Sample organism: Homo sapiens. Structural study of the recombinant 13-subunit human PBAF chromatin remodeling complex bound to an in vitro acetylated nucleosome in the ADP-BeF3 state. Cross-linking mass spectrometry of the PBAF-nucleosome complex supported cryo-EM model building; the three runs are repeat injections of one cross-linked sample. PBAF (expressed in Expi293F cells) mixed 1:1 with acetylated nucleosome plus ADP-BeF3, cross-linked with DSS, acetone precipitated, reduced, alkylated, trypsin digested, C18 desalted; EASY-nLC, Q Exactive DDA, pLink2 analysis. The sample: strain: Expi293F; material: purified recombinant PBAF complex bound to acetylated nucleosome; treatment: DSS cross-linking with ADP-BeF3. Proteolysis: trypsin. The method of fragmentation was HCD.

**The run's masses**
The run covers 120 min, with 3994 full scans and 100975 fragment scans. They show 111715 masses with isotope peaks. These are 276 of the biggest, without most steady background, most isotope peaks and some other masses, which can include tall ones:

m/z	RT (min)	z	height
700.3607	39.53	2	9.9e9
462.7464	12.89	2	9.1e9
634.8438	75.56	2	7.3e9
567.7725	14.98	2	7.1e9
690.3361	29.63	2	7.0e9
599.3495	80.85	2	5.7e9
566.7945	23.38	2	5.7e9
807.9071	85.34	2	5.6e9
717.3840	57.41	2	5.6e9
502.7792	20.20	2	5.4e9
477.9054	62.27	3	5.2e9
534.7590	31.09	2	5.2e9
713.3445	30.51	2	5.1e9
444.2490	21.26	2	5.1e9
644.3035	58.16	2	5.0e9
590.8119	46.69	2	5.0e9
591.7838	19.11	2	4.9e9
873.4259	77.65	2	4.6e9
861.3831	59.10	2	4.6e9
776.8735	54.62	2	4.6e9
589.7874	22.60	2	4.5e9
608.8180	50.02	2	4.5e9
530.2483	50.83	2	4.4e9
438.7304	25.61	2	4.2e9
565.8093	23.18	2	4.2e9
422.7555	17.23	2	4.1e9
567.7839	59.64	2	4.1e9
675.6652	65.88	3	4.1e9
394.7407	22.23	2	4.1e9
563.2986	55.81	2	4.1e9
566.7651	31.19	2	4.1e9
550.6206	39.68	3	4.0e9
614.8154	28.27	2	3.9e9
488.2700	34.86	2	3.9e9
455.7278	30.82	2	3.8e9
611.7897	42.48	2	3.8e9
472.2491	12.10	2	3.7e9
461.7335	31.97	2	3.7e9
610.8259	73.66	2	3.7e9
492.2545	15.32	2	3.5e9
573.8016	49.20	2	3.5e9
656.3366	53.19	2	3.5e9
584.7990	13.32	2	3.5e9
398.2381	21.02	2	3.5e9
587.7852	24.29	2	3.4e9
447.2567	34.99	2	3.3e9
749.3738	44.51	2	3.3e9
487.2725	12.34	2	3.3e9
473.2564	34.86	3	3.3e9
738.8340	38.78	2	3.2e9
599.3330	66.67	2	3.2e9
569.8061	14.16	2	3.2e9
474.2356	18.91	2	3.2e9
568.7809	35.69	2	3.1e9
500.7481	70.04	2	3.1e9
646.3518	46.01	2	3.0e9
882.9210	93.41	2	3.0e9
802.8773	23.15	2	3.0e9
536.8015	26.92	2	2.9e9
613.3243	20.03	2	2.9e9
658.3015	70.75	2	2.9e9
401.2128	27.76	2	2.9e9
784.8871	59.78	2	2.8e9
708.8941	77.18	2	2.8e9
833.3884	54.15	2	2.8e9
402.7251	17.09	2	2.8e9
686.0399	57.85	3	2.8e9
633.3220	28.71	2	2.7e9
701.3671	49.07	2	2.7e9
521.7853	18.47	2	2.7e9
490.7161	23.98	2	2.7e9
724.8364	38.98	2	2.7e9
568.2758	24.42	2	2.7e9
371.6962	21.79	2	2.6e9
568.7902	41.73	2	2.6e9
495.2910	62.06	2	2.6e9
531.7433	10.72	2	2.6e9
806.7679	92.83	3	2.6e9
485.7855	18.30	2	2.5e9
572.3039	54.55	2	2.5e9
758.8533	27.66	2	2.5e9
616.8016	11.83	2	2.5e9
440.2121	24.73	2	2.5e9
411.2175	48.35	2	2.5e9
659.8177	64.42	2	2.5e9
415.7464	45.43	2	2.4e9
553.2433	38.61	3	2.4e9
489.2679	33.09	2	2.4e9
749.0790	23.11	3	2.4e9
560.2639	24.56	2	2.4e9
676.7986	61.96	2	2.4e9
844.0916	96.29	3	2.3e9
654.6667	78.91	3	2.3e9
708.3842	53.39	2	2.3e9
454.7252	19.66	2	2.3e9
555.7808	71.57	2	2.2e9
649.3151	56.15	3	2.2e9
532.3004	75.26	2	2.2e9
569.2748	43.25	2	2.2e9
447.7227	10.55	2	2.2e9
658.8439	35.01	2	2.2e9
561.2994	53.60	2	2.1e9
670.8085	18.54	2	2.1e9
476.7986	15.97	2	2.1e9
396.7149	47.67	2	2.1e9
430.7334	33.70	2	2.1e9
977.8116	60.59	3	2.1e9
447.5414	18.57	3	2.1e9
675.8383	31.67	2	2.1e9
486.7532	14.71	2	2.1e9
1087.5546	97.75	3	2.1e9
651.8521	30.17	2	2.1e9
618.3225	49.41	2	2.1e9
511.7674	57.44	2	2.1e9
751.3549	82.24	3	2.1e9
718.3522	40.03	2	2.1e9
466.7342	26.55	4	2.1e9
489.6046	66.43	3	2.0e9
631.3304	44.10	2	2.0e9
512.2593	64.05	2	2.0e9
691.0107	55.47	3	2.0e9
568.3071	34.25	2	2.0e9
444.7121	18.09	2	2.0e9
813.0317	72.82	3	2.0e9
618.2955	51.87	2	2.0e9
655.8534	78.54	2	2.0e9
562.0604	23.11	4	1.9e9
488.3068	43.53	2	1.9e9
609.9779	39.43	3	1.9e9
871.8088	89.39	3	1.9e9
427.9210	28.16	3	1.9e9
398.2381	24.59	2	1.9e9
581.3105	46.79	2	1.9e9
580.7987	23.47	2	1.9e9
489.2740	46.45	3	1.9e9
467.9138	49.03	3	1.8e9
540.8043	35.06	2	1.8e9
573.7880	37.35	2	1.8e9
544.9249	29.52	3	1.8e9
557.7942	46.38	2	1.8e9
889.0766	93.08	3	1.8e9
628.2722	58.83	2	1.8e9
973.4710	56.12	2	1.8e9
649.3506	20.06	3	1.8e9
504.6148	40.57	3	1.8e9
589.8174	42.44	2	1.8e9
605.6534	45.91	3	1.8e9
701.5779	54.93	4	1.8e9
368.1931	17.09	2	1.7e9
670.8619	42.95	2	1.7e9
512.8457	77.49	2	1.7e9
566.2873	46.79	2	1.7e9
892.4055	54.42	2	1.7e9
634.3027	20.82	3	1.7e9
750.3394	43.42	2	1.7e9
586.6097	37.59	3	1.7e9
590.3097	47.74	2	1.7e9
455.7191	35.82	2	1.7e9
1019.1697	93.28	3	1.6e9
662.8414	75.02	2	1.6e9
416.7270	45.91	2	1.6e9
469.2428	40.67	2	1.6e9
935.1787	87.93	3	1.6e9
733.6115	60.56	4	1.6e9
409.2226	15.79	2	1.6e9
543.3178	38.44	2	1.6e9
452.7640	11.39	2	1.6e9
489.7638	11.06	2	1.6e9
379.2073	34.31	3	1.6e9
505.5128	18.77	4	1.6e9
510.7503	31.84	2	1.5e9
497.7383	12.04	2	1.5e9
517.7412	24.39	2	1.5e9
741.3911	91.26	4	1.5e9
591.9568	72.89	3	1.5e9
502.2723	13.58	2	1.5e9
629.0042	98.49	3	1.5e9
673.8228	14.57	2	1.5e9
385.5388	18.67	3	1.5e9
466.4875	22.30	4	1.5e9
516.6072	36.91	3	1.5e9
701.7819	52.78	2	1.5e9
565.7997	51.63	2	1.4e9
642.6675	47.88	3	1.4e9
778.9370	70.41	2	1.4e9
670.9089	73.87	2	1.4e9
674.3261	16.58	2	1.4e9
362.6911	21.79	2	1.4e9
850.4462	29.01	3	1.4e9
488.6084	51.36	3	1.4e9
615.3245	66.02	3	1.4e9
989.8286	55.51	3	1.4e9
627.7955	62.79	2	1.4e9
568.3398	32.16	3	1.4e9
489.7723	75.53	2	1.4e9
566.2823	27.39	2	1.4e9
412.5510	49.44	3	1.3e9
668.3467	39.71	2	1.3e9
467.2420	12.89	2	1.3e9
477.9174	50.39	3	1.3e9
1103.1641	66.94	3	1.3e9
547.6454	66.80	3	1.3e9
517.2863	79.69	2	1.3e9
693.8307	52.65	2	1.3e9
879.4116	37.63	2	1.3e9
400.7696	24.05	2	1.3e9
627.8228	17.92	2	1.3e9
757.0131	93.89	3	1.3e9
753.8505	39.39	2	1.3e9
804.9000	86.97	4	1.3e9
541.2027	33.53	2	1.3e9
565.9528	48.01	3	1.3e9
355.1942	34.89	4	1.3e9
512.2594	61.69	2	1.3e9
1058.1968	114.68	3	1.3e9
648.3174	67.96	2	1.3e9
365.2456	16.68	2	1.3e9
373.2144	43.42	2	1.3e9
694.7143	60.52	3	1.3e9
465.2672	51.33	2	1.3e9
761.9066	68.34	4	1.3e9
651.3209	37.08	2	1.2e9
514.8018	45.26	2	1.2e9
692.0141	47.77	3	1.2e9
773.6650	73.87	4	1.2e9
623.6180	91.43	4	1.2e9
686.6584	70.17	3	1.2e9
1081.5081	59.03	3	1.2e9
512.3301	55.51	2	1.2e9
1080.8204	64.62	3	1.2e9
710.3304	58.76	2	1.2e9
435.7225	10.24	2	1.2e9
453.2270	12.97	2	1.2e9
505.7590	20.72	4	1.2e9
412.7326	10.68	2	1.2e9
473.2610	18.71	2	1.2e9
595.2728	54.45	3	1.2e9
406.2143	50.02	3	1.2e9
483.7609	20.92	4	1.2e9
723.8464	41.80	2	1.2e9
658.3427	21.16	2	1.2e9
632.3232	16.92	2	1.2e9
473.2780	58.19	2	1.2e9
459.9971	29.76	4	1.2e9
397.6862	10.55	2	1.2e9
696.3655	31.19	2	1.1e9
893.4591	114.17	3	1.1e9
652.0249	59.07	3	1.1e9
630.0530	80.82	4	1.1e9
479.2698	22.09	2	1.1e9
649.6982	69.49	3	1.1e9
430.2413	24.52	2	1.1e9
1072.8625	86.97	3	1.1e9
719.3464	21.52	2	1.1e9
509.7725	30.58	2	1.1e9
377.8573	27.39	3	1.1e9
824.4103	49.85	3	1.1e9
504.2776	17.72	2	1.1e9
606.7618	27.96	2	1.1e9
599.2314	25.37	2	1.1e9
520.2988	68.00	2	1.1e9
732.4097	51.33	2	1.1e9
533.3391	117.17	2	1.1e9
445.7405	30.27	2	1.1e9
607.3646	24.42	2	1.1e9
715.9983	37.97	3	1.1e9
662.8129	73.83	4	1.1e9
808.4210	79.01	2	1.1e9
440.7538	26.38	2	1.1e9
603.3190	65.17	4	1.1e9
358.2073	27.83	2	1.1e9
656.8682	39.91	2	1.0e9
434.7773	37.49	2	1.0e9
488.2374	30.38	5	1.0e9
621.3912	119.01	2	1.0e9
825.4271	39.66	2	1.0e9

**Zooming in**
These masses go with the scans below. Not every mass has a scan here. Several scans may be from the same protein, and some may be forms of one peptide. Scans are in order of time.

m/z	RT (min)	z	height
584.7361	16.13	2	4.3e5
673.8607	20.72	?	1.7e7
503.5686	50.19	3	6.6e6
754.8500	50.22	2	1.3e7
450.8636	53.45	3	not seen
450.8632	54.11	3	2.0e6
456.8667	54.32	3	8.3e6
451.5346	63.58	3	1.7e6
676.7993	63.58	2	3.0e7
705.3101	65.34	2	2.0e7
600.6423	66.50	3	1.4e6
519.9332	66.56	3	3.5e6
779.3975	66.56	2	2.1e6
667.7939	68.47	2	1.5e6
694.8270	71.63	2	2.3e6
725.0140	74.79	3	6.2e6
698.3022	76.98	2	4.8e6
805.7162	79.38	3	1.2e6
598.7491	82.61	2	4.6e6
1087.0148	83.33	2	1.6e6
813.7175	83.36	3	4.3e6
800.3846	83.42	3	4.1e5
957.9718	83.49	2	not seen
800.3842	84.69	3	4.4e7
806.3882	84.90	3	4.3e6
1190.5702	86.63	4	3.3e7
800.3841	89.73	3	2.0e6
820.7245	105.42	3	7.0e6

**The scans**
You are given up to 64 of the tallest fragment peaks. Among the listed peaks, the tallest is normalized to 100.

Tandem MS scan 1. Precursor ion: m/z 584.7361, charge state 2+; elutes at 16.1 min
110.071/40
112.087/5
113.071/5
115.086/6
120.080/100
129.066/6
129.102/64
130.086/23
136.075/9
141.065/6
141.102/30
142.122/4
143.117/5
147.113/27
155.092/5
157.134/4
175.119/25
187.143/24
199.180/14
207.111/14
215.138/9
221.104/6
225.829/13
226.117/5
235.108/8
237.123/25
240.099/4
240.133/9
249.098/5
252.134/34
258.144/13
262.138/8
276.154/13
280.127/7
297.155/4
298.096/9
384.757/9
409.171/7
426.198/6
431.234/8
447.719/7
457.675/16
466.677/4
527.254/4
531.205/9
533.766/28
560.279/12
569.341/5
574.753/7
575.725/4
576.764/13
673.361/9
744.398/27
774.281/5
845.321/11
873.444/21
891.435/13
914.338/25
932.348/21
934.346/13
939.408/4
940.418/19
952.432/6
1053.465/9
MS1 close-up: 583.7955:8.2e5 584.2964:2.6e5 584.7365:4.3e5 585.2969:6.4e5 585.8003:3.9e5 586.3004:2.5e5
Best match: HC[+57.0215]STGSGSASFA
Assignment confidence: weak
From: SWI/SNF-related matrix-associated actin-dependent regulator of chromatin subfamily A member 4 (SMARCA4, P51532), if the peptide is right
Fragment ions:
imm F	120.080
imm H	110.071
y2	237.123
b10-H2O	914.338
b10	932.348
b10-H2O++	457.675
b9	845.321
b11-H2O++	531.205
b2	298.096
b8	774.281
prec-H2O++	575.725
b10++	466.677

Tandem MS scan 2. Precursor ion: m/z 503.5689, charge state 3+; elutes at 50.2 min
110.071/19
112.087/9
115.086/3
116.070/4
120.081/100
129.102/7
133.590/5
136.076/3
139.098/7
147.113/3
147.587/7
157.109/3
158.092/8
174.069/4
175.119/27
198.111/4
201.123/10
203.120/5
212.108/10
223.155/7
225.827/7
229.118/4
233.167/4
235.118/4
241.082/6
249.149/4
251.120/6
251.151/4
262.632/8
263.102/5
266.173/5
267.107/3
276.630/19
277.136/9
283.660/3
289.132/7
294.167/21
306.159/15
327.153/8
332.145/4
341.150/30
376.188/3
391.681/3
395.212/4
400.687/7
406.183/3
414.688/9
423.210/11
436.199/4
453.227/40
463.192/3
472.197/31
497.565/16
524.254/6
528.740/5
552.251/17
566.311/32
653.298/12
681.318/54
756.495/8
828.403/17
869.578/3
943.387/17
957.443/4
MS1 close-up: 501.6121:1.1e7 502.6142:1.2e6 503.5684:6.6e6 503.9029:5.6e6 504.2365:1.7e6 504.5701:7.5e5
Best match: RHEEEFDLFMR
Assignment confidence: very strong
From: SWI/SNF-related matrix-associated actin-dependent regulator of chromatin subfamily A member 4 (SMARCA4, P51532)
Fragment ions:
imm F	120.081
y3	453.227
y4	566.311
b7++	472.197
b5++	341.150
y1	175.119
b2	294.167
imm H	110.071
b4++	276.630
y6	828.403
b4	552.251
b7	943.387
prec-H2O+++	497.565
y2	306.159
b3	423.210
b3++	212.108
int DL-CO	201.123
imm R-NH3	112.087
b6++	414.688
y1-NH3	158.092
y2-NH3	289.132
b2++	147.587
a4	524.254
int FD	263.102
b8++	528.740
a2	266.173
int DL	229.118
b5-H2O++	332.145
y7	957.443
a3	395.212
y3-NH3	436.199
y1-H2O	157.109
b7-H2O++	463.192
int FDL	376.188
y4++	283.660
int HE	267.107
b3-NH3	406.183

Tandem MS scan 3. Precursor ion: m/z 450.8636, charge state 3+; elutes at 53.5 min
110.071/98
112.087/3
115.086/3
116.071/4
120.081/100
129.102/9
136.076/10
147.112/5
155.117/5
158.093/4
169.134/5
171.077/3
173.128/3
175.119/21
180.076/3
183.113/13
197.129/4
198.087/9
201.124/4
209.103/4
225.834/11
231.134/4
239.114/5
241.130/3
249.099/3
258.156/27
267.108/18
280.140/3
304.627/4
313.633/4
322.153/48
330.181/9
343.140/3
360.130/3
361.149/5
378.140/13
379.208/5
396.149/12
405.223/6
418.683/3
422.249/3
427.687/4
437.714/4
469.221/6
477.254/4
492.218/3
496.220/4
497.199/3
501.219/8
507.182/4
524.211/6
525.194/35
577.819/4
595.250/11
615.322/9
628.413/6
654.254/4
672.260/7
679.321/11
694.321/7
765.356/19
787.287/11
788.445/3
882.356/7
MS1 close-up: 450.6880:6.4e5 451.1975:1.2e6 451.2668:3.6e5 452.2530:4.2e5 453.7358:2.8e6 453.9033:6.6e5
Best match: HEEEFD[-18.0106]LFM[+15.9949]R
Assignment confidence: moderate
From: SWI/SNF-related matrix-associated actin-dependent regulator of chromatin subfamily A member 4 (SMARCA4, P51532), if the peptide is right
Fragment ions:
imm F	120.081
imm H	110.071
y2	322.153
b4	525.194
y2-CH4SO	258.156
y1	175.119
b2	267.108
b3-H2O	378.140
b3	396.149
y5	679.321
y5-CH4SO	615.322
b5	672.260
b7	882.356
y3	469.221
y3-CH4SO	405.223
a2	239.114
y1-NH3	158.093
b5-H2O	654.254
b4-H2O	507.182
b2-H2O	249.099
imm R-NH3	112.087
a4	497.199

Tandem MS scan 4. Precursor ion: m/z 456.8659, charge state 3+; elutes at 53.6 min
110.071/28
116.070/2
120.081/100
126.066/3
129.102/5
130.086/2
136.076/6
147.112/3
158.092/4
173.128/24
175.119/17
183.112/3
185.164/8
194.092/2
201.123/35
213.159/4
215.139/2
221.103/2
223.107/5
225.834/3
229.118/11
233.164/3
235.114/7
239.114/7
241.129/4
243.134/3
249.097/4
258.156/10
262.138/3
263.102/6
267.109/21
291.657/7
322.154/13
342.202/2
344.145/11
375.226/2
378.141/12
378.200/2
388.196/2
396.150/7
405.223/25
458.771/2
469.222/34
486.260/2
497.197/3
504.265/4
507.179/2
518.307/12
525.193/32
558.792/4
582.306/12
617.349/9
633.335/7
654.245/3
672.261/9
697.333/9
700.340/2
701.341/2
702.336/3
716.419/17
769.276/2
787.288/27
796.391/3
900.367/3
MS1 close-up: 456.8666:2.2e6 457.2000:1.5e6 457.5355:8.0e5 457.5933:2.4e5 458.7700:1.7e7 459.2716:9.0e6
Best match: HEEEFDLFM[+15.9949]R
Assignment confidence: very strong
From: SWI/SNF-related matrix-associated actin-dependent regulator of chromatin subfamily A member 4 (SMARCA4, P51532)
Fragment ions:
imm F	120.081
int DL-CO	201.123
y3	469.222
b4	525.193
imm H	110.071
b6	787.288
y3-CH4SO	405.223
b2	267.109
y1	175.119
y2	322.154
y4	582.306
y4-CH4SO	518.307
b3-H2O	378.141
int DL	229.118
y2-CH4SO	258.156
y5	697.333
b5	672.261
a2	239.114
b3	396.150
y4++	291.657
y5-CH4SO	633.335
y3++	235.114
b4++	263.102
y1-NH3	158.092
b2-H2O	249.097
b7	900.367
a4	497.197
b5-H2O	654.245
b6-H2O	769.276
b4-H2O	507.179

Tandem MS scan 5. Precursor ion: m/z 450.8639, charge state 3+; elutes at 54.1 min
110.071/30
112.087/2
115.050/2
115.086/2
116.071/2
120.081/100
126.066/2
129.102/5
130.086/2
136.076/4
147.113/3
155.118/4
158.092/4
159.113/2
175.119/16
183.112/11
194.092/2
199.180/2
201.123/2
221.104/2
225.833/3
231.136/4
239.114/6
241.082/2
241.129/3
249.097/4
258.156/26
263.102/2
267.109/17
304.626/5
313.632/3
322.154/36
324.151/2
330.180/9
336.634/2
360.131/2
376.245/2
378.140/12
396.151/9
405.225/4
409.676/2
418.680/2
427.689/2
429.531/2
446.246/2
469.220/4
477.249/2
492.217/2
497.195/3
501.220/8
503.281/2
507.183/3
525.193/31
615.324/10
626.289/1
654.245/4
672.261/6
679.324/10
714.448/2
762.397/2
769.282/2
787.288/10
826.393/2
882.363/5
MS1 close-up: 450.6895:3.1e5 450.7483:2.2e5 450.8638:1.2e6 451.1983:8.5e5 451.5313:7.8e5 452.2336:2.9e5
Compared with scan 4, the neutral mass is about 18.01 Da lighter. Shared peaks include that scan's b2, b3, b4, b4++, b5, y1, y2 and y3. Shifted by that mass: that scan's b6 to 769.282, b7 to 882.363, y5 to 679.324.
Best match: HEEEFD[-18.0106]LFM[+15.9949]R
Assignment confidence: moderate
From: SWI/SNF-related matrix-associated actin-dependent regulator of chromatin subfamily A member 4 (SMARCA4, P51532), if the peptide is right
Fragment ions:
imm F	120.081
y2	322.154
b4	525.193
imm H	110.071
y2-CH4SO	258.156
b2	267.109
y1	175.119
b3-H2O	378.140
y5-CH4SO	615.324
y5	679.324
b3	396.151
a2	239.114
b5	672.261
b7	882.363
y3	469.220
y3-CH4SO	405.225
b2-H2O	249.097
b5-H2O	654.245
y1-NH3	158.092
b4-H2O	507.183
a4	497.195
imm R-NH3	112.087
y6-CH4SO	762.397
b6	769.282
b5++	336.634
prec-CH4SO+++	429.531
b4++	263.102
y6	826.393

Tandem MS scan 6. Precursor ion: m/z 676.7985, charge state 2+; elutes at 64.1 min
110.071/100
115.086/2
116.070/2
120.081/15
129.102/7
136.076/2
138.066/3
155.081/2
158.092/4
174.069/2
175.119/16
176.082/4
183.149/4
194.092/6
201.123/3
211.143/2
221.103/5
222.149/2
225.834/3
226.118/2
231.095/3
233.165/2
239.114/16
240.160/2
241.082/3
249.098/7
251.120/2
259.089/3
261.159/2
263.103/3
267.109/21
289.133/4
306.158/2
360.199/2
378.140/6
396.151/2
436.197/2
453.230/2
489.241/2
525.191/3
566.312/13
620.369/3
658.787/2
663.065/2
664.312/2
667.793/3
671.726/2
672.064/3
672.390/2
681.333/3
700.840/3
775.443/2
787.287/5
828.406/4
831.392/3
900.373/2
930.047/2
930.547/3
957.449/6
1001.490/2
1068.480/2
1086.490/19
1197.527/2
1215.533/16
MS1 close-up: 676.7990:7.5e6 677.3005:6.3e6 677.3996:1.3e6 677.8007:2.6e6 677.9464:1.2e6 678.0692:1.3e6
Against scan 4, this peptide measures about 15.99 Da lighter. The peaks in common include scan 4's b2, b3, b4, b6, b7 and y1. Shifted by that mass: scan 4's y2 to 306.158, y3 to 453.230, y4 to 566.312, y5 to 681.333.
Best match: HEEEFDLFMR
Assignment confidence: very strong
From: SWI/SNF-related matrix-associated actin-dependent regulator of chromatin subfamily A member 4 (SMARCA4, P51532)
Fragment ions:
imm H	110.071
b2	267.109
y8	1086.490
y9	1215.533
y1	175.119
a2	239.114
imm F	120.081
y4	566.312
b2-H2O	249.098
b3-H2O	378.140
y7	957.449
b6	787.287
y6	828.406
y2-NH3	289.133
y1-NH3	158.092
y5	681.333
int FD	263.103
prec-H2O++	667.793
b4	525.191
y2	306.158
y3	453.230
y3-NH3	436.197
b3	396.151
int LF	261.159
y8-H2O	1068.480
y9-H2O	1197.527
int LF-CO	233.165
b7	900.373
y5-NH3	664.312

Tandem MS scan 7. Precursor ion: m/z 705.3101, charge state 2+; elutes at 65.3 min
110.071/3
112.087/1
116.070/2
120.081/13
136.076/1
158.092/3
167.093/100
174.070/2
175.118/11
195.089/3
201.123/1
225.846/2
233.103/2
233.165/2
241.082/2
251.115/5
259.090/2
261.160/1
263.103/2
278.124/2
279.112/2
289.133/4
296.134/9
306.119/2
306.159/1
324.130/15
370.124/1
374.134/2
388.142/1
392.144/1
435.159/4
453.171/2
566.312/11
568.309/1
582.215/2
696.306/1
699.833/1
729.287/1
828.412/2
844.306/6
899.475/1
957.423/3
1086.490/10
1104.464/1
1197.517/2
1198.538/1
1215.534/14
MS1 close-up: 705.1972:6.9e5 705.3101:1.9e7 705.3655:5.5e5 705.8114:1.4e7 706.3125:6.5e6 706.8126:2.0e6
Compared with scan 6, this peptide measures about 57.02 Da heavier. Recurring here: that scan's y1, y2, y4, y6, y8 and y9. Moved by the same mass: that scan's b2 to 324.130, b3 to 453.171, b4 to 582.215, b6 to 844.306.
Best match: H[+57.0215]EEEFDLFMR
Assignment confidence: weak
Next best: [+57.0215]-HEEEFDLFMR (very weak)
The fragments leave the site open.
From: SWI/SNF-related matrix-associated actin-dependent regulator of chromatin subfamily A member 4 (SMARCA4, P51532)
Fragment ions, assuming the first:
a1	167.093
b2	324.130
y9	1215.534
imm F	120.081
y4	566.312
y1	175.118
y8	1086.490
a2	296.134
b6	844.306
b3-H2O	435.159
y2-NH3	289.133
y1-NH3	158.092
imm H	110.071
b2-H2O	306.119
y6	828.412
int EE	259.090
int EE-H2O	241.082
b4	582.215
int EFD-H2O	374.134
y9-H2O	1197.517
int FD	263.103
int LF-CO	233.165
b3	453.171
imm R-NH3	112.087
prec-H2O++	696.306
y2	306.159
b5	729.287
b8	1104.464
int LF	261.160
int EFD	392.144

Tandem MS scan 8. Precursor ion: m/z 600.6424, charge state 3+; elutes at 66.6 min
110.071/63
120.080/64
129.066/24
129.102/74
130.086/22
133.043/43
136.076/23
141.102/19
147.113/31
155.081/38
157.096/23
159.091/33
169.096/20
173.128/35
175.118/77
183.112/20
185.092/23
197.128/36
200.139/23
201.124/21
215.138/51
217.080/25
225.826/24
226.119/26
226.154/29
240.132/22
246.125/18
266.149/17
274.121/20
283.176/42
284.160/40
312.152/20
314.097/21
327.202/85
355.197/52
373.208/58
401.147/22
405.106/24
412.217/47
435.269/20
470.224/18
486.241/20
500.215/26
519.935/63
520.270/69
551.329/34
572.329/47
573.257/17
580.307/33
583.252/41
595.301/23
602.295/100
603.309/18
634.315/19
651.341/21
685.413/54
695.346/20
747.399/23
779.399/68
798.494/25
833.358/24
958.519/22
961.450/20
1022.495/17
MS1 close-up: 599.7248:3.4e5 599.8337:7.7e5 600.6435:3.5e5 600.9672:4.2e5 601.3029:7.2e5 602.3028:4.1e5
Best match: ELPSWIIKDDAEVER
Assignment confidence: moderate
From: SWI/SNF-related matrix-associated actin-dependent regulator of chromatin subfamily A member 4 (SMARCA4, P51532) (or a close relative), if the peptide is right
Fragment ions:
y1	175.118
y13+++ iso1	520.270
y13++	779.399
y13+++	519.935
a2	215.138
imm W	159.091
y7	833.358
y8	961.450
y5	603.309

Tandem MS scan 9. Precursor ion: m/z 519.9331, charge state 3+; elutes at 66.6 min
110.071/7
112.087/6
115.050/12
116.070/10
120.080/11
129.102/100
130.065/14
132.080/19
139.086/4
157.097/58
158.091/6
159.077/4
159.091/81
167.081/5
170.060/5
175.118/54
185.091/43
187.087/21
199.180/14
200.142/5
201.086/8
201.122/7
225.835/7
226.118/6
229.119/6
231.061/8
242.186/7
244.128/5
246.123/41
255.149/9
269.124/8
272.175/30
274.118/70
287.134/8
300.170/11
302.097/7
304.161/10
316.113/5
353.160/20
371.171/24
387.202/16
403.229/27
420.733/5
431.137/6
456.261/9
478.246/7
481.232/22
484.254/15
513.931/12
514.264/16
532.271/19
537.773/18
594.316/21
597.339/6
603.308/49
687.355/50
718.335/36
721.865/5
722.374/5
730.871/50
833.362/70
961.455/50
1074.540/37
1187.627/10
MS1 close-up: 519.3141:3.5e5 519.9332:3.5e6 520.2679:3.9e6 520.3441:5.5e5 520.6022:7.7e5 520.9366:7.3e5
Best match: PSWIIKDDAEVER
Assignment confidence: very strong
From: SWI/SNF-related matrix-associated actin-dependent regulator of chromatin subfamily A member 4 (SMARCA4, P51532) (or a close relative)
Fragment ions:
imm W	159.091
y7	833.362
int SW	274.118
a2	157.097
y1	175.118
y12++	730.871
y11++	687.355
y8	961.455
y5	603.308
b2	185.091
int SW-CO	246.123
y9	1074.540
y6	718.335
int WI-CO	272.175
y3	403.229
b3	371.171
y8++	481.232
y10++	594.316
b3-H2O	353.160
y4	532.271
y9++	537.773
prec-NH3+++	514.264
int SWI	387.202
b4	484.254
prec-H2O+++	513.931
int WI	300.170
y2	304.161
y10	1187.627
a4	456.261
y2-NH3	287.134
int AE	201.086
int DD	231.061
int EV-CO	201.122
int DDA	302.097
int IK	242.186
b8++	478.246
y1-NH3	158.091
imm R-NH3	112.087
int EV	229.119
int DDAE	431.137
b5	597.339
b2-H2O	167.081
int DAE	316.113
int KD	244.128
b7++	420.733
y12-H2O++	721.865

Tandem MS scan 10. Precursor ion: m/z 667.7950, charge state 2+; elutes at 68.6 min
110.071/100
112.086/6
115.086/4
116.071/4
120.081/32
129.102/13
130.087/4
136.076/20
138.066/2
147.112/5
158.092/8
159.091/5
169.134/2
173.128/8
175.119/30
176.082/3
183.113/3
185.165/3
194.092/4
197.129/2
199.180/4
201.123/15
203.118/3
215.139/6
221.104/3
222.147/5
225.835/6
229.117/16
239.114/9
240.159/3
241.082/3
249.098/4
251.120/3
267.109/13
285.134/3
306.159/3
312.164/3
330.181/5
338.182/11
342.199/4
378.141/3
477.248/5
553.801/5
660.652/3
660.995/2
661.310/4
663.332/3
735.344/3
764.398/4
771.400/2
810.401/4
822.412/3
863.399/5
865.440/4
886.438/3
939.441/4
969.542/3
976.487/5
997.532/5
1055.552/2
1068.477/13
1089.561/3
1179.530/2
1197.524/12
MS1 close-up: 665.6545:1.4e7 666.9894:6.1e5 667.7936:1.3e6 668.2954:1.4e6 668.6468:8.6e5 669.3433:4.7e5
Compared with scan 6, the neutral mass is about 18.01 Da lighter. Shared peaks include scan 6's b2, y1 and y2. Moved by the same mass: that scan's y5 to 663.332, y6 to 810.401, y7 to 939.441, y8 to 1068.477, y9 to 1197.524.
Best match: HEEEFD[-18.0106]LFMR
Assignment confidence: strong
From: SWI/SNF-related matrix-associated actin-dependent regulator of chromatin subfamily A member 4 (SMARCA4, P51532)
Fragment ions:
imm H	110.071
imm F	120.081
y1	175.119
y8	1068.477
b2	267.109
y9	1197.524
a2	239.114
y1-NH3	158.092
imm R-NH3	112.086
y6	810.401
y7	939.441
b2-H2O	249.098
y2	306.159
b3-H2O	378.141
y5	663.332

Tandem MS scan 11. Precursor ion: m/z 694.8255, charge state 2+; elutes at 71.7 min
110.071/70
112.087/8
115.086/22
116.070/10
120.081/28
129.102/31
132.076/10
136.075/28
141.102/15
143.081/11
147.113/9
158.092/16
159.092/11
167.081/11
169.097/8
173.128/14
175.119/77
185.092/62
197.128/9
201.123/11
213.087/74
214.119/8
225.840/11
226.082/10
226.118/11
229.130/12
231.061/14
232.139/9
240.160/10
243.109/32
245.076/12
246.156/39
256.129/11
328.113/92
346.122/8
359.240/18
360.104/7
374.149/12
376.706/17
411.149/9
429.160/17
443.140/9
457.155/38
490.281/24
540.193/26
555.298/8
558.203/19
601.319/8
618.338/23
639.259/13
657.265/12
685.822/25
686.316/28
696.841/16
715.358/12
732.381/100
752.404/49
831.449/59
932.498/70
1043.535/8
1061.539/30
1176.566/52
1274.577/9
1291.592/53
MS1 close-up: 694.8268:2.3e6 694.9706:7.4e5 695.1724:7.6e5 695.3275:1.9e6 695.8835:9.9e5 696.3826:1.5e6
Best match: PDDETVNQMIAR
Assignment confidence: very strong
From: SWI/SNF-related matrix-associated actin-dependent regulator of chromatin subfamily A member 4 (SMARCA4, P51532)
Fragment ions:
y6	732.381
b3	328.113
y1	175.119
b2	213.087
y8	932.498
a2	185.092
y7	831.449
y11	1291.592
y10	1176.566
y2	246.156
b4	457.155
int NQ	243.109
y9	1061.539
prec-NH3++	686.316
b5-H2O	540.193
prec-H2O++	685.822
y4	490.281
y5	618.338
b5	558.203
y3	359.240
a4	429.160
y1-NH3	158.092
int DD	231.061
int TV-CO	173.128
b6-H2O	639.259
b6	657.265
int DE	245.076
y2-NH3	229.130
y6-NH3	715.358
int NQM	374.149
int TV	201.123
y11-NH3	1274.577
int VN	214.119
y9-H2O	1043.535
int DET	346.122
imm R-NH3	112.087
int DDE	360.104

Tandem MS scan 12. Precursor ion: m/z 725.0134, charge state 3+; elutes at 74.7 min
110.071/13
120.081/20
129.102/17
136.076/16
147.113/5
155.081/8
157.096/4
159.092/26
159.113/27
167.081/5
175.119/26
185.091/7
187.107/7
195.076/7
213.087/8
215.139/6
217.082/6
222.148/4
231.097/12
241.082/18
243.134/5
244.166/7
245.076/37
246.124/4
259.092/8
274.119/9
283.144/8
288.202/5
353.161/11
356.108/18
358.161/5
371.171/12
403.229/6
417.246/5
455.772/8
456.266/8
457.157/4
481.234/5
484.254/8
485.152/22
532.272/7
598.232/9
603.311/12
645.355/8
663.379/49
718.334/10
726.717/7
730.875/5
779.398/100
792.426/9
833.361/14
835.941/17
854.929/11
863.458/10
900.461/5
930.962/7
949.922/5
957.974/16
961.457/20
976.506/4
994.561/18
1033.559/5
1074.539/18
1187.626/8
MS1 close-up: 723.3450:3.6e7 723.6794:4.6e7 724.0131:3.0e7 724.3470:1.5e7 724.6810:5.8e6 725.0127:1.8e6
Compared with scan 9, the neutral mass is about 615.24 Da heavier. Shared peaks include scan 9's y5, y6, y7, y8, y8++, y9, y10 and y12++.
Best match: EEDELPSWIIKDDAEVER
Assignment confidence: very strong
From: SWI/SNF-related matrix-associated actin-dependent regulator of chromatin subfamily A member 4 (SMARCA4, P51532) (or a close relative)
Fragment ions:
y13++	779.398
int ED	245.076
y1	175.119
imm W	159.092
b4-H2O	485.152
y8	961.457
y9	1074.539
b3-H2O	356.108
b2-H2O	241.082
y14++	835.941
y16++	957.974
y7	833.361
int PSW	371.171
a2	231.097
y5	603.311
int PSW-H2O	353.161
y6	718.334
int SW	274.119
b5-H2O	598.232
b2	259.092
y10	1187.626
int LPSW	484.254
y4	532.272
int PS	185.091
int ED-CO	217.082
int EL-CO	215.139
y3	403.229
int DEL	358.161
y8++	481.234
y15++	900.461
int PS-H2O	167.081
y12++	730.875
int EL	243.134
int PS-CO	157.096
int SW-CO	246.124

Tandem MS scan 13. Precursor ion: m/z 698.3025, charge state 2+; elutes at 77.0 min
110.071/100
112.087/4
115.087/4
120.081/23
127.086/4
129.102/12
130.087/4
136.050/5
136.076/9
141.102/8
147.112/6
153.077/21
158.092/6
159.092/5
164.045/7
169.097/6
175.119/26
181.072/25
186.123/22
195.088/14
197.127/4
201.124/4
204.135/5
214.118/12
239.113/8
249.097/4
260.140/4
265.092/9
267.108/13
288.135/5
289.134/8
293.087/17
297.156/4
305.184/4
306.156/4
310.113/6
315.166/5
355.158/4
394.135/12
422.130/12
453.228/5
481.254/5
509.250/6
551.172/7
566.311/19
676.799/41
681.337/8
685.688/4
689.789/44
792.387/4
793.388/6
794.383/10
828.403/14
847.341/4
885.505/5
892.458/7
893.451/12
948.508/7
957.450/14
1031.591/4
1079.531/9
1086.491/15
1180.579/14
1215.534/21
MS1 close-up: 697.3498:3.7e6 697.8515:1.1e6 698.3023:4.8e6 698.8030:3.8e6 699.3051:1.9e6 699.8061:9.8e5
Relative to scan 6, the neutral mass is about 43.01 Da heavier. Shared peaks include that scan's y2, y3, y4, y5, y6, y7, y8 and y9. Shifted by that mass: that scan's b2 to 310.113.
Best match: [+43.0058]-HEEEFDLFMR
Assignment confidence: strong
From: SWI/SNF-related matrix-associated actin-dependent regulator of chromatin subfamily A member 4 (SMARCA4, P51532)
Fragment ions:
imm H	110.071
prec-NH3++	689.789
y1	175.119
b1	181.072
imm F	120.081
a1	153.077
y9	1215.534
y4	566.311
y8	1086.491
y6	828.403
y7	957.450
y5	681.337
y2-NH3	289.134
y1-NH3	158.092
b2	310.113
y3	453.228
imm R-NH3	112.087
y2	306.156

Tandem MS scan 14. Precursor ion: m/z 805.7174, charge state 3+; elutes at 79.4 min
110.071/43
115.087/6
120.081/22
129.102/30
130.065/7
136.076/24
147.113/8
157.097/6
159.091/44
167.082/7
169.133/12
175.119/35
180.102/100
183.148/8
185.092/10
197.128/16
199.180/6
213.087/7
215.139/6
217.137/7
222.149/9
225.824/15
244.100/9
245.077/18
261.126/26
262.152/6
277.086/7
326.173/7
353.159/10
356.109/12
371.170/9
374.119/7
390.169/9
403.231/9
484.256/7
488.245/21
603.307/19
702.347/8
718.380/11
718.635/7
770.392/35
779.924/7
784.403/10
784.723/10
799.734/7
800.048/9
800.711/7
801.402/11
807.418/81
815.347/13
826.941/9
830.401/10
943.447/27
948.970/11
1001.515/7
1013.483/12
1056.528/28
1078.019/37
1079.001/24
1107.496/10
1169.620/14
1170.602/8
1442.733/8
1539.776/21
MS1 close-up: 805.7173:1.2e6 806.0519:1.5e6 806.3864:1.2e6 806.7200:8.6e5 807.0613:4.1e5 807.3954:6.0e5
Best match: LM[+15.9949]EEDELPSWIIKD[-18.0106]DAEVER
Assignment confidence: weak
Next best: LM[+15.9949]EEDELPSWIIKDD[-18.0106]AEVER (weak)
The fragments leave the site open.
From: SWI/SNF-related matrix-associated actin-dependent regulator of chromatin subfamily A member 4 (SMARCA4, P51532) (or a close relative)
Fragment ions, assuming the first:
imm W	159.091
y18++	1078.019
y13++	770.392
y1	175.119
y9	1056.528
y8	943.447
b2	261.126
y13	1539.776
y5	603.307
b2-CH4SO	197.128
y10	1169.620
y7	815.347
y17++	1013.483
int EED-H2O	356.109
y16++	948.970
int PSW-H2O	353.159
int PSW	371.170
y3	403.231
y14++	826.941
b3	390.169
prec-NH3+++	800.048
y12	1442.733
int EED	374.119
b3-CH4SO	326.173
int LPSW	484.256

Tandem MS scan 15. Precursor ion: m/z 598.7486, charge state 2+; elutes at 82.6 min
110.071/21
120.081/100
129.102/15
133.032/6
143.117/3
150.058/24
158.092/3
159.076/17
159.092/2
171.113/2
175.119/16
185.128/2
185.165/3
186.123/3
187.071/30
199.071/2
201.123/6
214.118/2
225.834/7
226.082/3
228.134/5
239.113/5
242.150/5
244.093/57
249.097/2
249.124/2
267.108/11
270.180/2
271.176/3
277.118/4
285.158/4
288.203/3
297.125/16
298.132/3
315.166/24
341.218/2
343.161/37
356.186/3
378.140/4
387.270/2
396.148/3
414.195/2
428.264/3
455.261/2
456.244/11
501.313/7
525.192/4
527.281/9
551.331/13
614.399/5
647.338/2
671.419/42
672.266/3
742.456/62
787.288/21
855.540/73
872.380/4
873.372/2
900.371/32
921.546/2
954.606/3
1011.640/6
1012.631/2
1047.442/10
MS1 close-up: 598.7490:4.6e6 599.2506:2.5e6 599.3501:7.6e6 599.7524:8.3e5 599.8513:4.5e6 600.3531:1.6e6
Compared with scan 6, this peptide measures about 156.10 Da lighter. Recurring here: that scan's b2, b3, b4, b6 and b7. Moved by the same mass: that scan's y2 to 150.058 (y1 here), y3 to 297.125 (y2 here).
Best match: HEEEFDLFM
Assignment confidence: very strong
From: SWI/SNF-related matrix-associated actin-dependent regulator of chromatin subfamily A member 4 (SMARCA4, P51532)
Fragment ions:
imm F	120.081
b7	900.371
y1	150.058
b6	787.288
imm H	110.071
y2	297.125
b2	267.108
b8	1047.442
a2	239.113
b3-H2O	378.140
b4	525.192
a7	872.380
b3	396.148
b5	672.266
b2-H2O	249.097

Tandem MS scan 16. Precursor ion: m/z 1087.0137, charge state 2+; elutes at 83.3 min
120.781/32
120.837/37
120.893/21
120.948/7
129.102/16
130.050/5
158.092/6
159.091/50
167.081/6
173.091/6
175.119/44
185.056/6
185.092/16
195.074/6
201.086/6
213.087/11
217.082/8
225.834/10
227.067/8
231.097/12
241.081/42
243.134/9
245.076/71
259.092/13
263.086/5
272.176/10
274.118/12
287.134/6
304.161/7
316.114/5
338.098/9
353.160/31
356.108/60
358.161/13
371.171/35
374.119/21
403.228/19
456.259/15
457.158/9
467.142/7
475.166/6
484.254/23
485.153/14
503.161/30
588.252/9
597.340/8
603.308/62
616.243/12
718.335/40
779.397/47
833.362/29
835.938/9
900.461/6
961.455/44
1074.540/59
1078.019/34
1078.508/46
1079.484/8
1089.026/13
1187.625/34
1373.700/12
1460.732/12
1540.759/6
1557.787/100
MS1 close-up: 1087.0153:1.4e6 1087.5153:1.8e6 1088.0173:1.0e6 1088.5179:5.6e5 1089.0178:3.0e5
The same neutral mass as scan 12, at another charge, but 9 min later. Recurring here: that scan's y6, y7, y8, y9, y10, y13++, y14++ and y15++.
Best match: EEDELPSWIIKDDAEVER
Assignment confidence: very strong
From: SWI/SNF-related matrix-associated actin-dependent regulator of chromatin subfamily A member 4 (SMARCA4, P51532) (or a close relative)
Fragment ions:
y13	1557.787
int ED	245.076
y5	603.308
b3-H2O	356.108
y9	1074.540
imm W	159.091
y13++	779.397
prec-NH3++	1078.508
y1	175.119
y8	961.455
b2-H2O	241.081
y6	718.335
int PSW	371.171
y10	1187.625
prec-H2O++	1078.019
int PSW-H2O	353.160
b4	503.161
y7	833.362
int LPSW	484.254
b3	374.119
y3	403.228
int PS	185.092
b4-H2O	485.153
int DEL	358.161
b2	259.092
y12	1460.732
a2	231.097
b5	616.243
int SW	274.118
y11	1373.700
a5	588.252
y14++	835.938
int EL	243.134
int ED-CO	217.082
int ED-H2O	227.067
int PSWII	597.340
y2	304.161
int PS-H2O	167.081
int AE	201.086
int AE-CO	173.091
y13-NH3	1540.759
y15++	900.461
a4	475.166
y1-NH3	158.092
y2-NH3	287.134
int DAE	316.114

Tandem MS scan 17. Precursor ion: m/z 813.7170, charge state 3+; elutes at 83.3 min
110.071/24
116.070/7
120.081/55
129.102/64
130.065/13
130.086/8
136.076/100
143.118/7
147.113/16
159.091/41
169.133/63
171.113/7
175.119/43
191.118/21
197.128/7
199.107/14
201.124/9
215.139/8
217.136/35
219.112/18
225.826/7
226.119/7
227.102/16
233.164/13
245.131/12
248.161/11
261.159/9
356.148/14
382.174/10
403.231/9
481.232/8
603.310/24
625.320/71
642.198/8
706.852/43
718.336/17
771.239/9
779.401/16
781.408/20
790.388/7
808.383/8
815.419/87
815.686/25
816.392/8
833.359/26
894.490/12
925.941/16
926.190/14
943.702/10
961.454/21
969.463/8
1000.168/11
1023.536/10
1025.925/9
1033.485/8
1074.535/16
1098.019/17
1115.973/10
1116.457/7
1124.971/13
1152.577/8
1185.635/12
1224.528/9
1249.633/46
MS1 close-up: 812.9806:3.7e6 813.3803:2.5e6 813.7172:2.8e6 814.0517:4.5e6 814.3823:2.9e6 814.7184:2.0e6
Compared with scan 12, the neutral mass is about 266.11 Da heavier. Recurring here: that scan's y3, y5, y6, y7, y8, y8++, y9 and y13++.
Best match: LMEEDELPSWIIKDDAEVER with a sodium ion in place of a proton (+21.982 Da); the site is not settled
Assignment confidence: strong
From: SWI/SNF-related matrix-associated actin-dependent regulator of chromatin subfamily A member 4 (SMARCA4, P51532) (or a close relative)
Fragment ions:
y1	175.119
imm W	159.091
a2	217.136
y7	833.359
y5	603.310
y8	961.454
y6	718.336
y18++	1098.019
y13++	779.401
y9	1074.535
b2	245.131
y3	403.231
y8++	481.232
y17++	1033.485

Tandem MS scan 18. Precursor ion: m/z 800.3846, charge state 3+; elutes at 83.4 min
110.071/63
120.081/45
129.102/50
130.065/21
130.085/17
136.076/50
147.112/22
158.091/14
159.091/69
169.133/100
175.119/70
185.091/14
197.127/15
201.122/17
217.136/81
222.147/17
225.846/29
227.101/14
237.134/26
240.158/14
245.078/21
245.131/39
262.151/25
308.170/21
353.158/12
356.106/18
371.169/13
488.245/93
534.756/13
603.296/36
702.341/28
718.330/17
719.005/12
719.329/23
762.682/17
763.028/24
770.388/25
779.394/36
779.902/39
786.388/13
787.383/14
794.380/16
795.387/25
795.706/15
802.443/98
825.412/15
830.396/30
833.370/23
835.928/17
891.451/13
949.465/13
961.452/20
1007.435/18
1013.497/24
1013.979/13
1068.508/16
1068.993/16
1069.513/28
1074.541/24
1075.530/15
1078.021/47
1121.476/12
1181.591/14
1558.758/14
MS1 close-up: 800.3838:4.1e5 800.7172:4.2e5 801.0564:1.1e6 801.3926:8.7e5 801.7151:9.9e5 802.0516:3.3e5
Compared with scan 17, the neutral mass is about 40.00 Da lighter. Shared peaks include that scan's b2, y1, y6, y7, y8, y9 and y13++. Shifted by that mass, divided by the ion's charge: scan 17's y17++ to 1013.497, y18++ to 1078.021.
Best match: LMEEDE[-18.0106]LPSWIIKDDAEVER
Assignment confidence: weak
Next best: LMEED[-18.0106]ELPSWIIKDDAEVER (very weak); LMEE[-18.0106]DELPSWIIKDDAEVER (very weak); LMEEDELPS[-18.0106]WIIKDDAEVER (very weak)
The fragments leave the site open.
From: SWI/SNF-related matrix-associated actin-dependent regulator of chromatin subfamily A member 4 (SMARCA4, P51532) (or a close relative)
Fragment ions, assuming the first:
a2	217.136
y1	175.119
imm W	159.091
y18++	1078.021
b2	245.131
y13++ iso1	779.902
y13++	779.394
y18-NH3++	1069.513
y13-H2O++	770.388
y9	1074.541
y17++	1013.497
y7	833.370
y8	961.452
int EDE[-18.0106]	356.106
y14++	835.928
y6	718.330
y18-H2O++	1068.993
prec-H2O+++	794.380
y1-NH3	158.091
int PSW	371.169
y15++	891.451
int PSW-H2O	353.158
y18+++	719.005

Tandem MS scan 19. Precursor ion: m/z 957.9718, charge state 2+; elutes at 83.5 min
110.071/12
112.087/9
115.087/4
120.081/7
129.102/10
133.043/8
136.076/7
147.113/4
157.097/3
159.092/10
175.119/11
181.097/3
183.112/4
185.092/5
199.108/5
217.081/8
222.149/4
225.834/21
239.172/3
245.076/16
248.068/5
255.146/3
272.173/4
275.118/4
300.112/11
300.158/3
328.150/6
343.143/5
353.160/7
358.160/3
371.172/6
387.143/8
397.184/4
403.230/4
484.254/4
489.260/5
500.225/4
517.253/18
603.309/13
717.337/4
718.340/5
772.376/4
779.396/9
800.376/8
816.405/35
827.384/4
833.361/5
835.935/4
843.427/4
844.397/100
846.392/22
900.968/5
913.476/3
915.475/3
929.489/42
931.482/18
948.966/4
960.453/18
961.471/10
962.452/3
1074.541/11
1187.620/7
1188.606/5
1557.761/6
Compared with scan 16, this peptide measures about 258.08 Da lighter. Shared peaks include scan 16's y3, y5, y6, y7, y9, y10, y13++ and y14++. Moved by the same mass: scan 16's b4 to 245.076 (b2 here), b5 to 358.160 (b3 here).
Best match: DELPSWIIKDDAEVER
Assignment confidence: very strong
From: SWI/SNF-related matrix-associated actin-dependent regulator of chromatin subfamily A member 4 (SMARCA4, P51532) (or a close relative)
Fragment ions:
b2	245.076
y5	603.309
y9	1074.541
y1	175.119
imm W	159.092
y13++	779.396
imm R-NH3	112.087
a2	217.081
y10	1187.620
int PSW-H2O	353.160
int PSW	371.172
y7	833.361
y6	718.340
y3	403.230
int LPSW	484.254
prec-H2O++	948.966
y14++	835.935
b3	358.160

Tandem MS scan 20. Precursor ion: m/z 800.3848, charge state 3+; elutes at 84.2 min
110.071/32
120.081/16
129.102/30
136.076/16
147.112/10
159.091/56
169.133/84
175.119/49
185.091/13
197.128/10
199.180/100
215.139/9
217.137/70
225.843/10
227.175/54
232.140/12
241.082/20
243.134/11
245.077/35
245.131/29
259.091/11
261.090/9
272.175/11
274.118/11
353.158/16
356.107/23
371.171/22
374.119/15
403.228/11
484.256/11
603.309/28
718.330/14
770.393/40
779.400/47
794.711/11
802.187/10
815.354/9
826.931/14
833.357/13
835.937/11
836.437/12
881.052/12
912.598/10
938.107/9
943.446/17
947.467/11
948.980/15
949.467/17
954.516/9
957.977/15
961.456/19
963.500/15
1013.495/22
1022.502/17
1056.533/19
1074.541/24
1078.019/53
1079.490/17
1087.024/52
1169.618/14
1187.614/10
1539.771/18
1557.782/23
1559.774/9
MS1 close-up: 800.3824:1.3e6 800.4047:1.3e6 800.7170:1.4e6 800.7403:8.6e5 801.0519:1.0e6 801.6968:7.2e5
Best match: no peptide assigned

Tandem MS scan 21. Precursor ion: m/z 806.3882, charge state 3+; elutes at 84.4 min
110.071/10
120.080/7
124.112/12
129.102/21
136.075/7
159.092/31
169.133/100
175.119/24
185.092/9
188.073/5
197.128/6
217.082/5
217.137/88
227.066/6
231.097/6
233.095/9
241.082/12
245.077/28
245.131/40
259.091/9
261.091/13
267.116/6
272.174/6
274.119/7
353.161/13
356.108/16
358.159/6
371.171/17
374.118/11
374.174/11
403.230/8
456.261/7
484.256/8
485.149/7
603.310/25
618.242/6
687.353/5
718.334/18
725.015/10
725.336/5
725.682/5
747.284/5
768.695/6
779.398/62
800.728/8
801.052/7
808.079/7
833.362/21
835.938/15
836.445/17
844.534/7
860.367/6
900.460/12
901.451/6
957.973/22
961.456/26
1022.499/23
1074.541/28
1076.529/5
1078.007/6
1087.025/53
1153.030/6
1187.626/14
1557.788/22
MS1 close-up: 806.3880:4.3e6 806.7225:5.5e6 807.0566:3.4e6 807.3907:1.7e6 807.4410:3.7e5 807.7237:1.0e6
Against scan 17, the neutral mass is about 21.99 Da lighter. Recurring here: that scan's y1, y3, y5, y6, y7, y8, y9 and y13++. Moved by the same mass, divided by the ion's charge: scan 17's y17++ to 1022.499, y18++ to 1087.025.
Best match: LMEEDELPSWIIKDDAEVER
Assignment confidence: very strong
From: SWI/SNF-related matrix-associated actin-dependent regulator of chromatin subfamily A member 4 (SMARCA4, P51532) (or a close relative)
Fragment ions:
a2	217.137
y13++	779.398
y18++	1087.025
b2	245.131
imm W	159.092
y9	1074.541
int ED	245.077
y8	961.456
y5	603.310
y1	175.119
y17++	1022.499
y13	1557.788
y16++	957.973
y7	833.362
y6	718.334
y14++ iso1	836.445
int PSW	371.171
int EED-H2O	356.108
y14++	835.938
y10	1187.626
int PSW-H2O	353.161
int ME	261.091
int EE-H2O	241.082
y15++	900.460
b3	374.174
int EED	374.118
y18+++	725.015
int ME-CO	233.095
int PS	185.092
int EE	259.091
int LPSW	484.256
y3	403.230
int SW	274.119
int EE-CO	231.097
y19+++	768.695
int DEL	358.159
b5	618.242
y18-H2O++	1078.007
int ED-H2O	227.066
b7	860.367
int ED-CO	217.082
b6	747.284
y11++	687.353

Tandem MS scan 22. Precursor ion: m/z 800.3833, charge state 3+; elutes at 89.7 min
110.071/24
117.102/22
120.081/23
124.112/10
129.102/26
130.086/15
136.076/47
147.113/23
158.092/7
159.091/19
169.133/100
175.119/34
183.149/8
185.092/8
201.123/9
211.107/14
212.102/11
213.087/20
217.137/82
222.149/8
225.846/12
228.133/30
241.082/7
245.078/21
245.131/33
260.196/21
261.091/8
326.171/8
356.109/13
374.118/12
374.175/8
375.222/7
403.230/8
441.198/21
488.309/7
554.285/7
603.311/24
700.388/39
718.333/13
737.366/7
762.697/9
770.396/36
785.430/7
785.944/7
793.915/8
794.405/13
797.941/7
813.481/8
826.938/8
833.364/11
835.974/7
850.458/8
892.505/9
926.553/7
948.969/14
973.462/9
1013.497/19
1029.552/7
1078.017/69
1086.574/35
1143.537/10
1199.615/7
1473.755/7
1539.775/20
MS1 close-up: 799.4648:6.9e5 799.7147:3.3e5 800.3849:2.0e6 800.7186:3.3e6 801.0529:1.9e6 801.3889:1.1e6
Against scan 21, the neutral mass is about 18.01 Da lighter. The peaks in common include that scan's b2, b3, y1, y3, y5, y6 and y7. Moved by the same mass, divided by the ion's charge: scan 21's y13 to 1539.775, y13++ to 770.396, y14++ to 826.938, y16++ to 948.969, y17++ to 1013.497.
Best match: LMEEDELPS[-18.0106]WIIKDDAEVER
Assignment confidence: moderate
From: SWI/SNF-related matrix-associated actin-dependent regulator of chromatin subfamily A member 4 (SMARCA4, P51532) (or a close relative), if the peptide is right
Fragment ions:
a2	217.137
y18++	1078.017
y13++	770.396
y1	175.119
b2	245.131
y5	603.311
y13	1539.775
imm W	159.091
y17++	1013.497
y16++	948.969
y6	718.333
int EED-H2O	356.109
int EED	374.118
y7	833.364
y19++	1143.537
y19+++	762.697
y14++	826.938
b3	374.175
y3	403.230
y1-NH3	158.092

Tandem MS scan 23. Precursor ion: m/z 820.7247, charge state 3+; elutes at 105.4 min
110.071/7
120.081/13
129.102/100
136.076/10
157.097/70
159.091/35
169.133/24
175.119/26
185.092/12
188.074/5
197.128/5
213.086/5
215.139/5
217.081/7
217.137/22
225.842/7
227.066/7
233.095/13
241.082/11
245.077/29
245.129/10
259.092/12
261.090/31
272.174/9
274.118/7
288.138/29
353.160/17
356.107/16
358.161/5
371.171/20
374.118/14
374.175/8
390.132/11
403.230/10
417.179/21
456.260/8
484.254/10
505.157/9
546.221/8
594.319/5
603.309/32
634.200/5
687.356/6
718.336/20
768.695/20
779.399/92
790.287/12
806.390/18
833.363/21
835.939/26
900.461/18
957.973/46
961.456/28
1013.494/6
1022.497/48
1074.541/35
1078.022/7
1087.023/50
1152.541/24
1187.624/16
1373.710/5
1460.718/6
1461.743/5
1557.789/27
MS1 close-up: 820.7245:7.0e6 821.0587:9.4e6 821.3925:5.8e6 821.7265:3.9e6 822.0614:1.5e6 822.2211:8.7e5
Relative to scan 21, this peptide measures about 43.01 Da heavier. Recurring here: that scan's y13, y13++, y14++, y15++, y16++, y17++, y18++ and y19+++. Moved by the same mass: scan 21's b2 to 288.138, b3 to 417.179, b6 to 790.287.
Best match: [+43.0058]-LMEEDELPSWIIKDDAEVER
Assignment confidence: strong
From: SWI/SNF-related matrix-associated actin-dependent regulator of chromatin subfamily A member 4 (SMARCA4, P51532) (or a close relative)
Fragment ions:
a1	129.102
y13++	779.399
b1	157.097
y18++	1087.023
y17++	1022.497
y16++	957.973
y9	1074.541
imm W	159.091
y5	603.309
int ME	261.090
b2	288.138
int ED	245.077
y8	961.456
y13	1557.789
y14++	835.939
y1	175.119
y19++	1152.541
b3	417.179
y7	833.363
y19+++	768.695
y6	718.336
int PSW	371.171
y15++	900.461
int PSW-H2O	353.160
int EED-H2O	356.107
y10	1187.624
int EED	374.118
int ME-CO	233.095
int PS	185.092
int EE	259.092
b6	790.287
int MEE	390.132
int EE-H2O	241.082
y3	403.230
int LPSW	484.254
int MEED	505.157
b4	546.221
int SW	274.118
int ED-H2O	227.066
int ED-CO	217.081
y11++	687.356
y17-H2O++	1013.494
y10++	594.319
y11	1373.710
int DEL	358.161

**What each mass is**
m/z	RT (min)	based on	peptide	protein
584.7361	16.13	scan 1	HC[+57.0215]STGSGSASFA (uncertain)	SMARCA4, if the peptide is right
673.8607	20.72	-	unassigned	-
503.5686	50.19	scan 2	RHEEEFDLFMR	SMARCA4
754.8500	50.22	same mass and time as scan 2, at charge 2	RHEEEFDLFMR	SMARCA4
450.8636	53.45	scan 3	HEEEFD[-18.0106]LFM[+15.9949]R (uncertain)	SMARCA4, if the peptide is right
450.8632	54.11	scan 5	HEEEFD[-18.0106]LFM[+15.9949]R (uncertain)	SMARCA4, if the peptide is right
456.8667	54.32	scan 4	HEEEFDLFM[+15.9949]R	SMARCA4
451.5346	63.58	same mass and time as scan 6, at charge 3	HEEEFDLFMR	SMARCA4
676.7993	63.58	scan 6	HEEEFDLFMR	SMARCA4
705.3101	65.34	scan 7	H[+57.0215]EEEFDLFMR (site uncertain)	SMARCA4
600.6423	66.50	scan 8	ELPSWIIKDDAEVER (uncertain)	SMARCA4 (or a close relative), if the peptide is right
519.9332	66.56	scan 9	PSWIIKDDAEVER	SMARCA4 (or a close relative)
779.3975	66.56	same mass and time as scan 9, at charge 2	PSWIIKDDAEVER	SMARCA4 (or a close relative)
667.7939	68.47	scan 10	HEEEFD[-18.0106]LFMR	SMARCA4
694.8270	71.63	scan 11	PDDETVNQMIAR	SMARCA4
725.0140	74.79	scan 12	EEDELPSWIIKDDAEVER	SMARCA4 (or a close relative)
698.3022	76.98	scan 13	[+43.0058]-HEEEFDLFMR	SMARCA4
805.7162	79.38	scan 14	LM[+15.9949]EEDELPSWIIKD[-18.0106]DAEVER (site uncertain)	SMARCA4 (or a close relative)
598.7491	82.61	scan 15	HEEEFDLFM	SMARCA4
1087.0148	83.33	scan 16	EEDELPSWIIKDDAEVER	SMARCA4 (or a close relative)
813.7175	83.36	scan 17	LMEEDELPSWIIKDDAEVER with a sodium ion in place of a proton (+21.982 Da) (unlocalised)	SMARCA4 (or a close relative)
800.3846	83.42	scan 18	LMEEDE[-18.0106]LPSWIIKDDAEVER (site uncertain)	SMARCA4 (or a close relative)
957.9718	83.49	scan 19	DELPSWIIKDDAEVER	SMARCA4 (or a close relative)
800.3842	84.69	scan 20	unassigned	-
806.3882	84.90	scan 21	LMEEDELPSWIIKDDAEVER	SMARCA4 (or a close relative)
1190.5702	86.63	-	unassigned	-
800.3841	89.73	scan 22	LMEEDELPS[-18.0106]WIIKDDAEVER (uncertain)	SMARCA4 (or a close relative), if the peptide is right
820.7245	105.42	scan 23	[+43.0058]-LMEEDELPSWIIKDDAEVER	SMARCA4 (or a close relative)

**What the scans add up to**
- Scans 2, 4, 6, 7, 9, 10, 11, 12, 13, 14, 15, 16, 17, 18, 19, 21 and 23: 8 peptides of SWI/SNF-related matrix-associated actin-dependent regulator of chromatin subfamily A member 4 (SMARCA4, P51532). These scans cover residues 1297-1318 and 1337-1356 of its 1647 residues. 4 of the peptides could also come from a close relative. Scans 1, 3, 5, 8 and 22 may belong here too.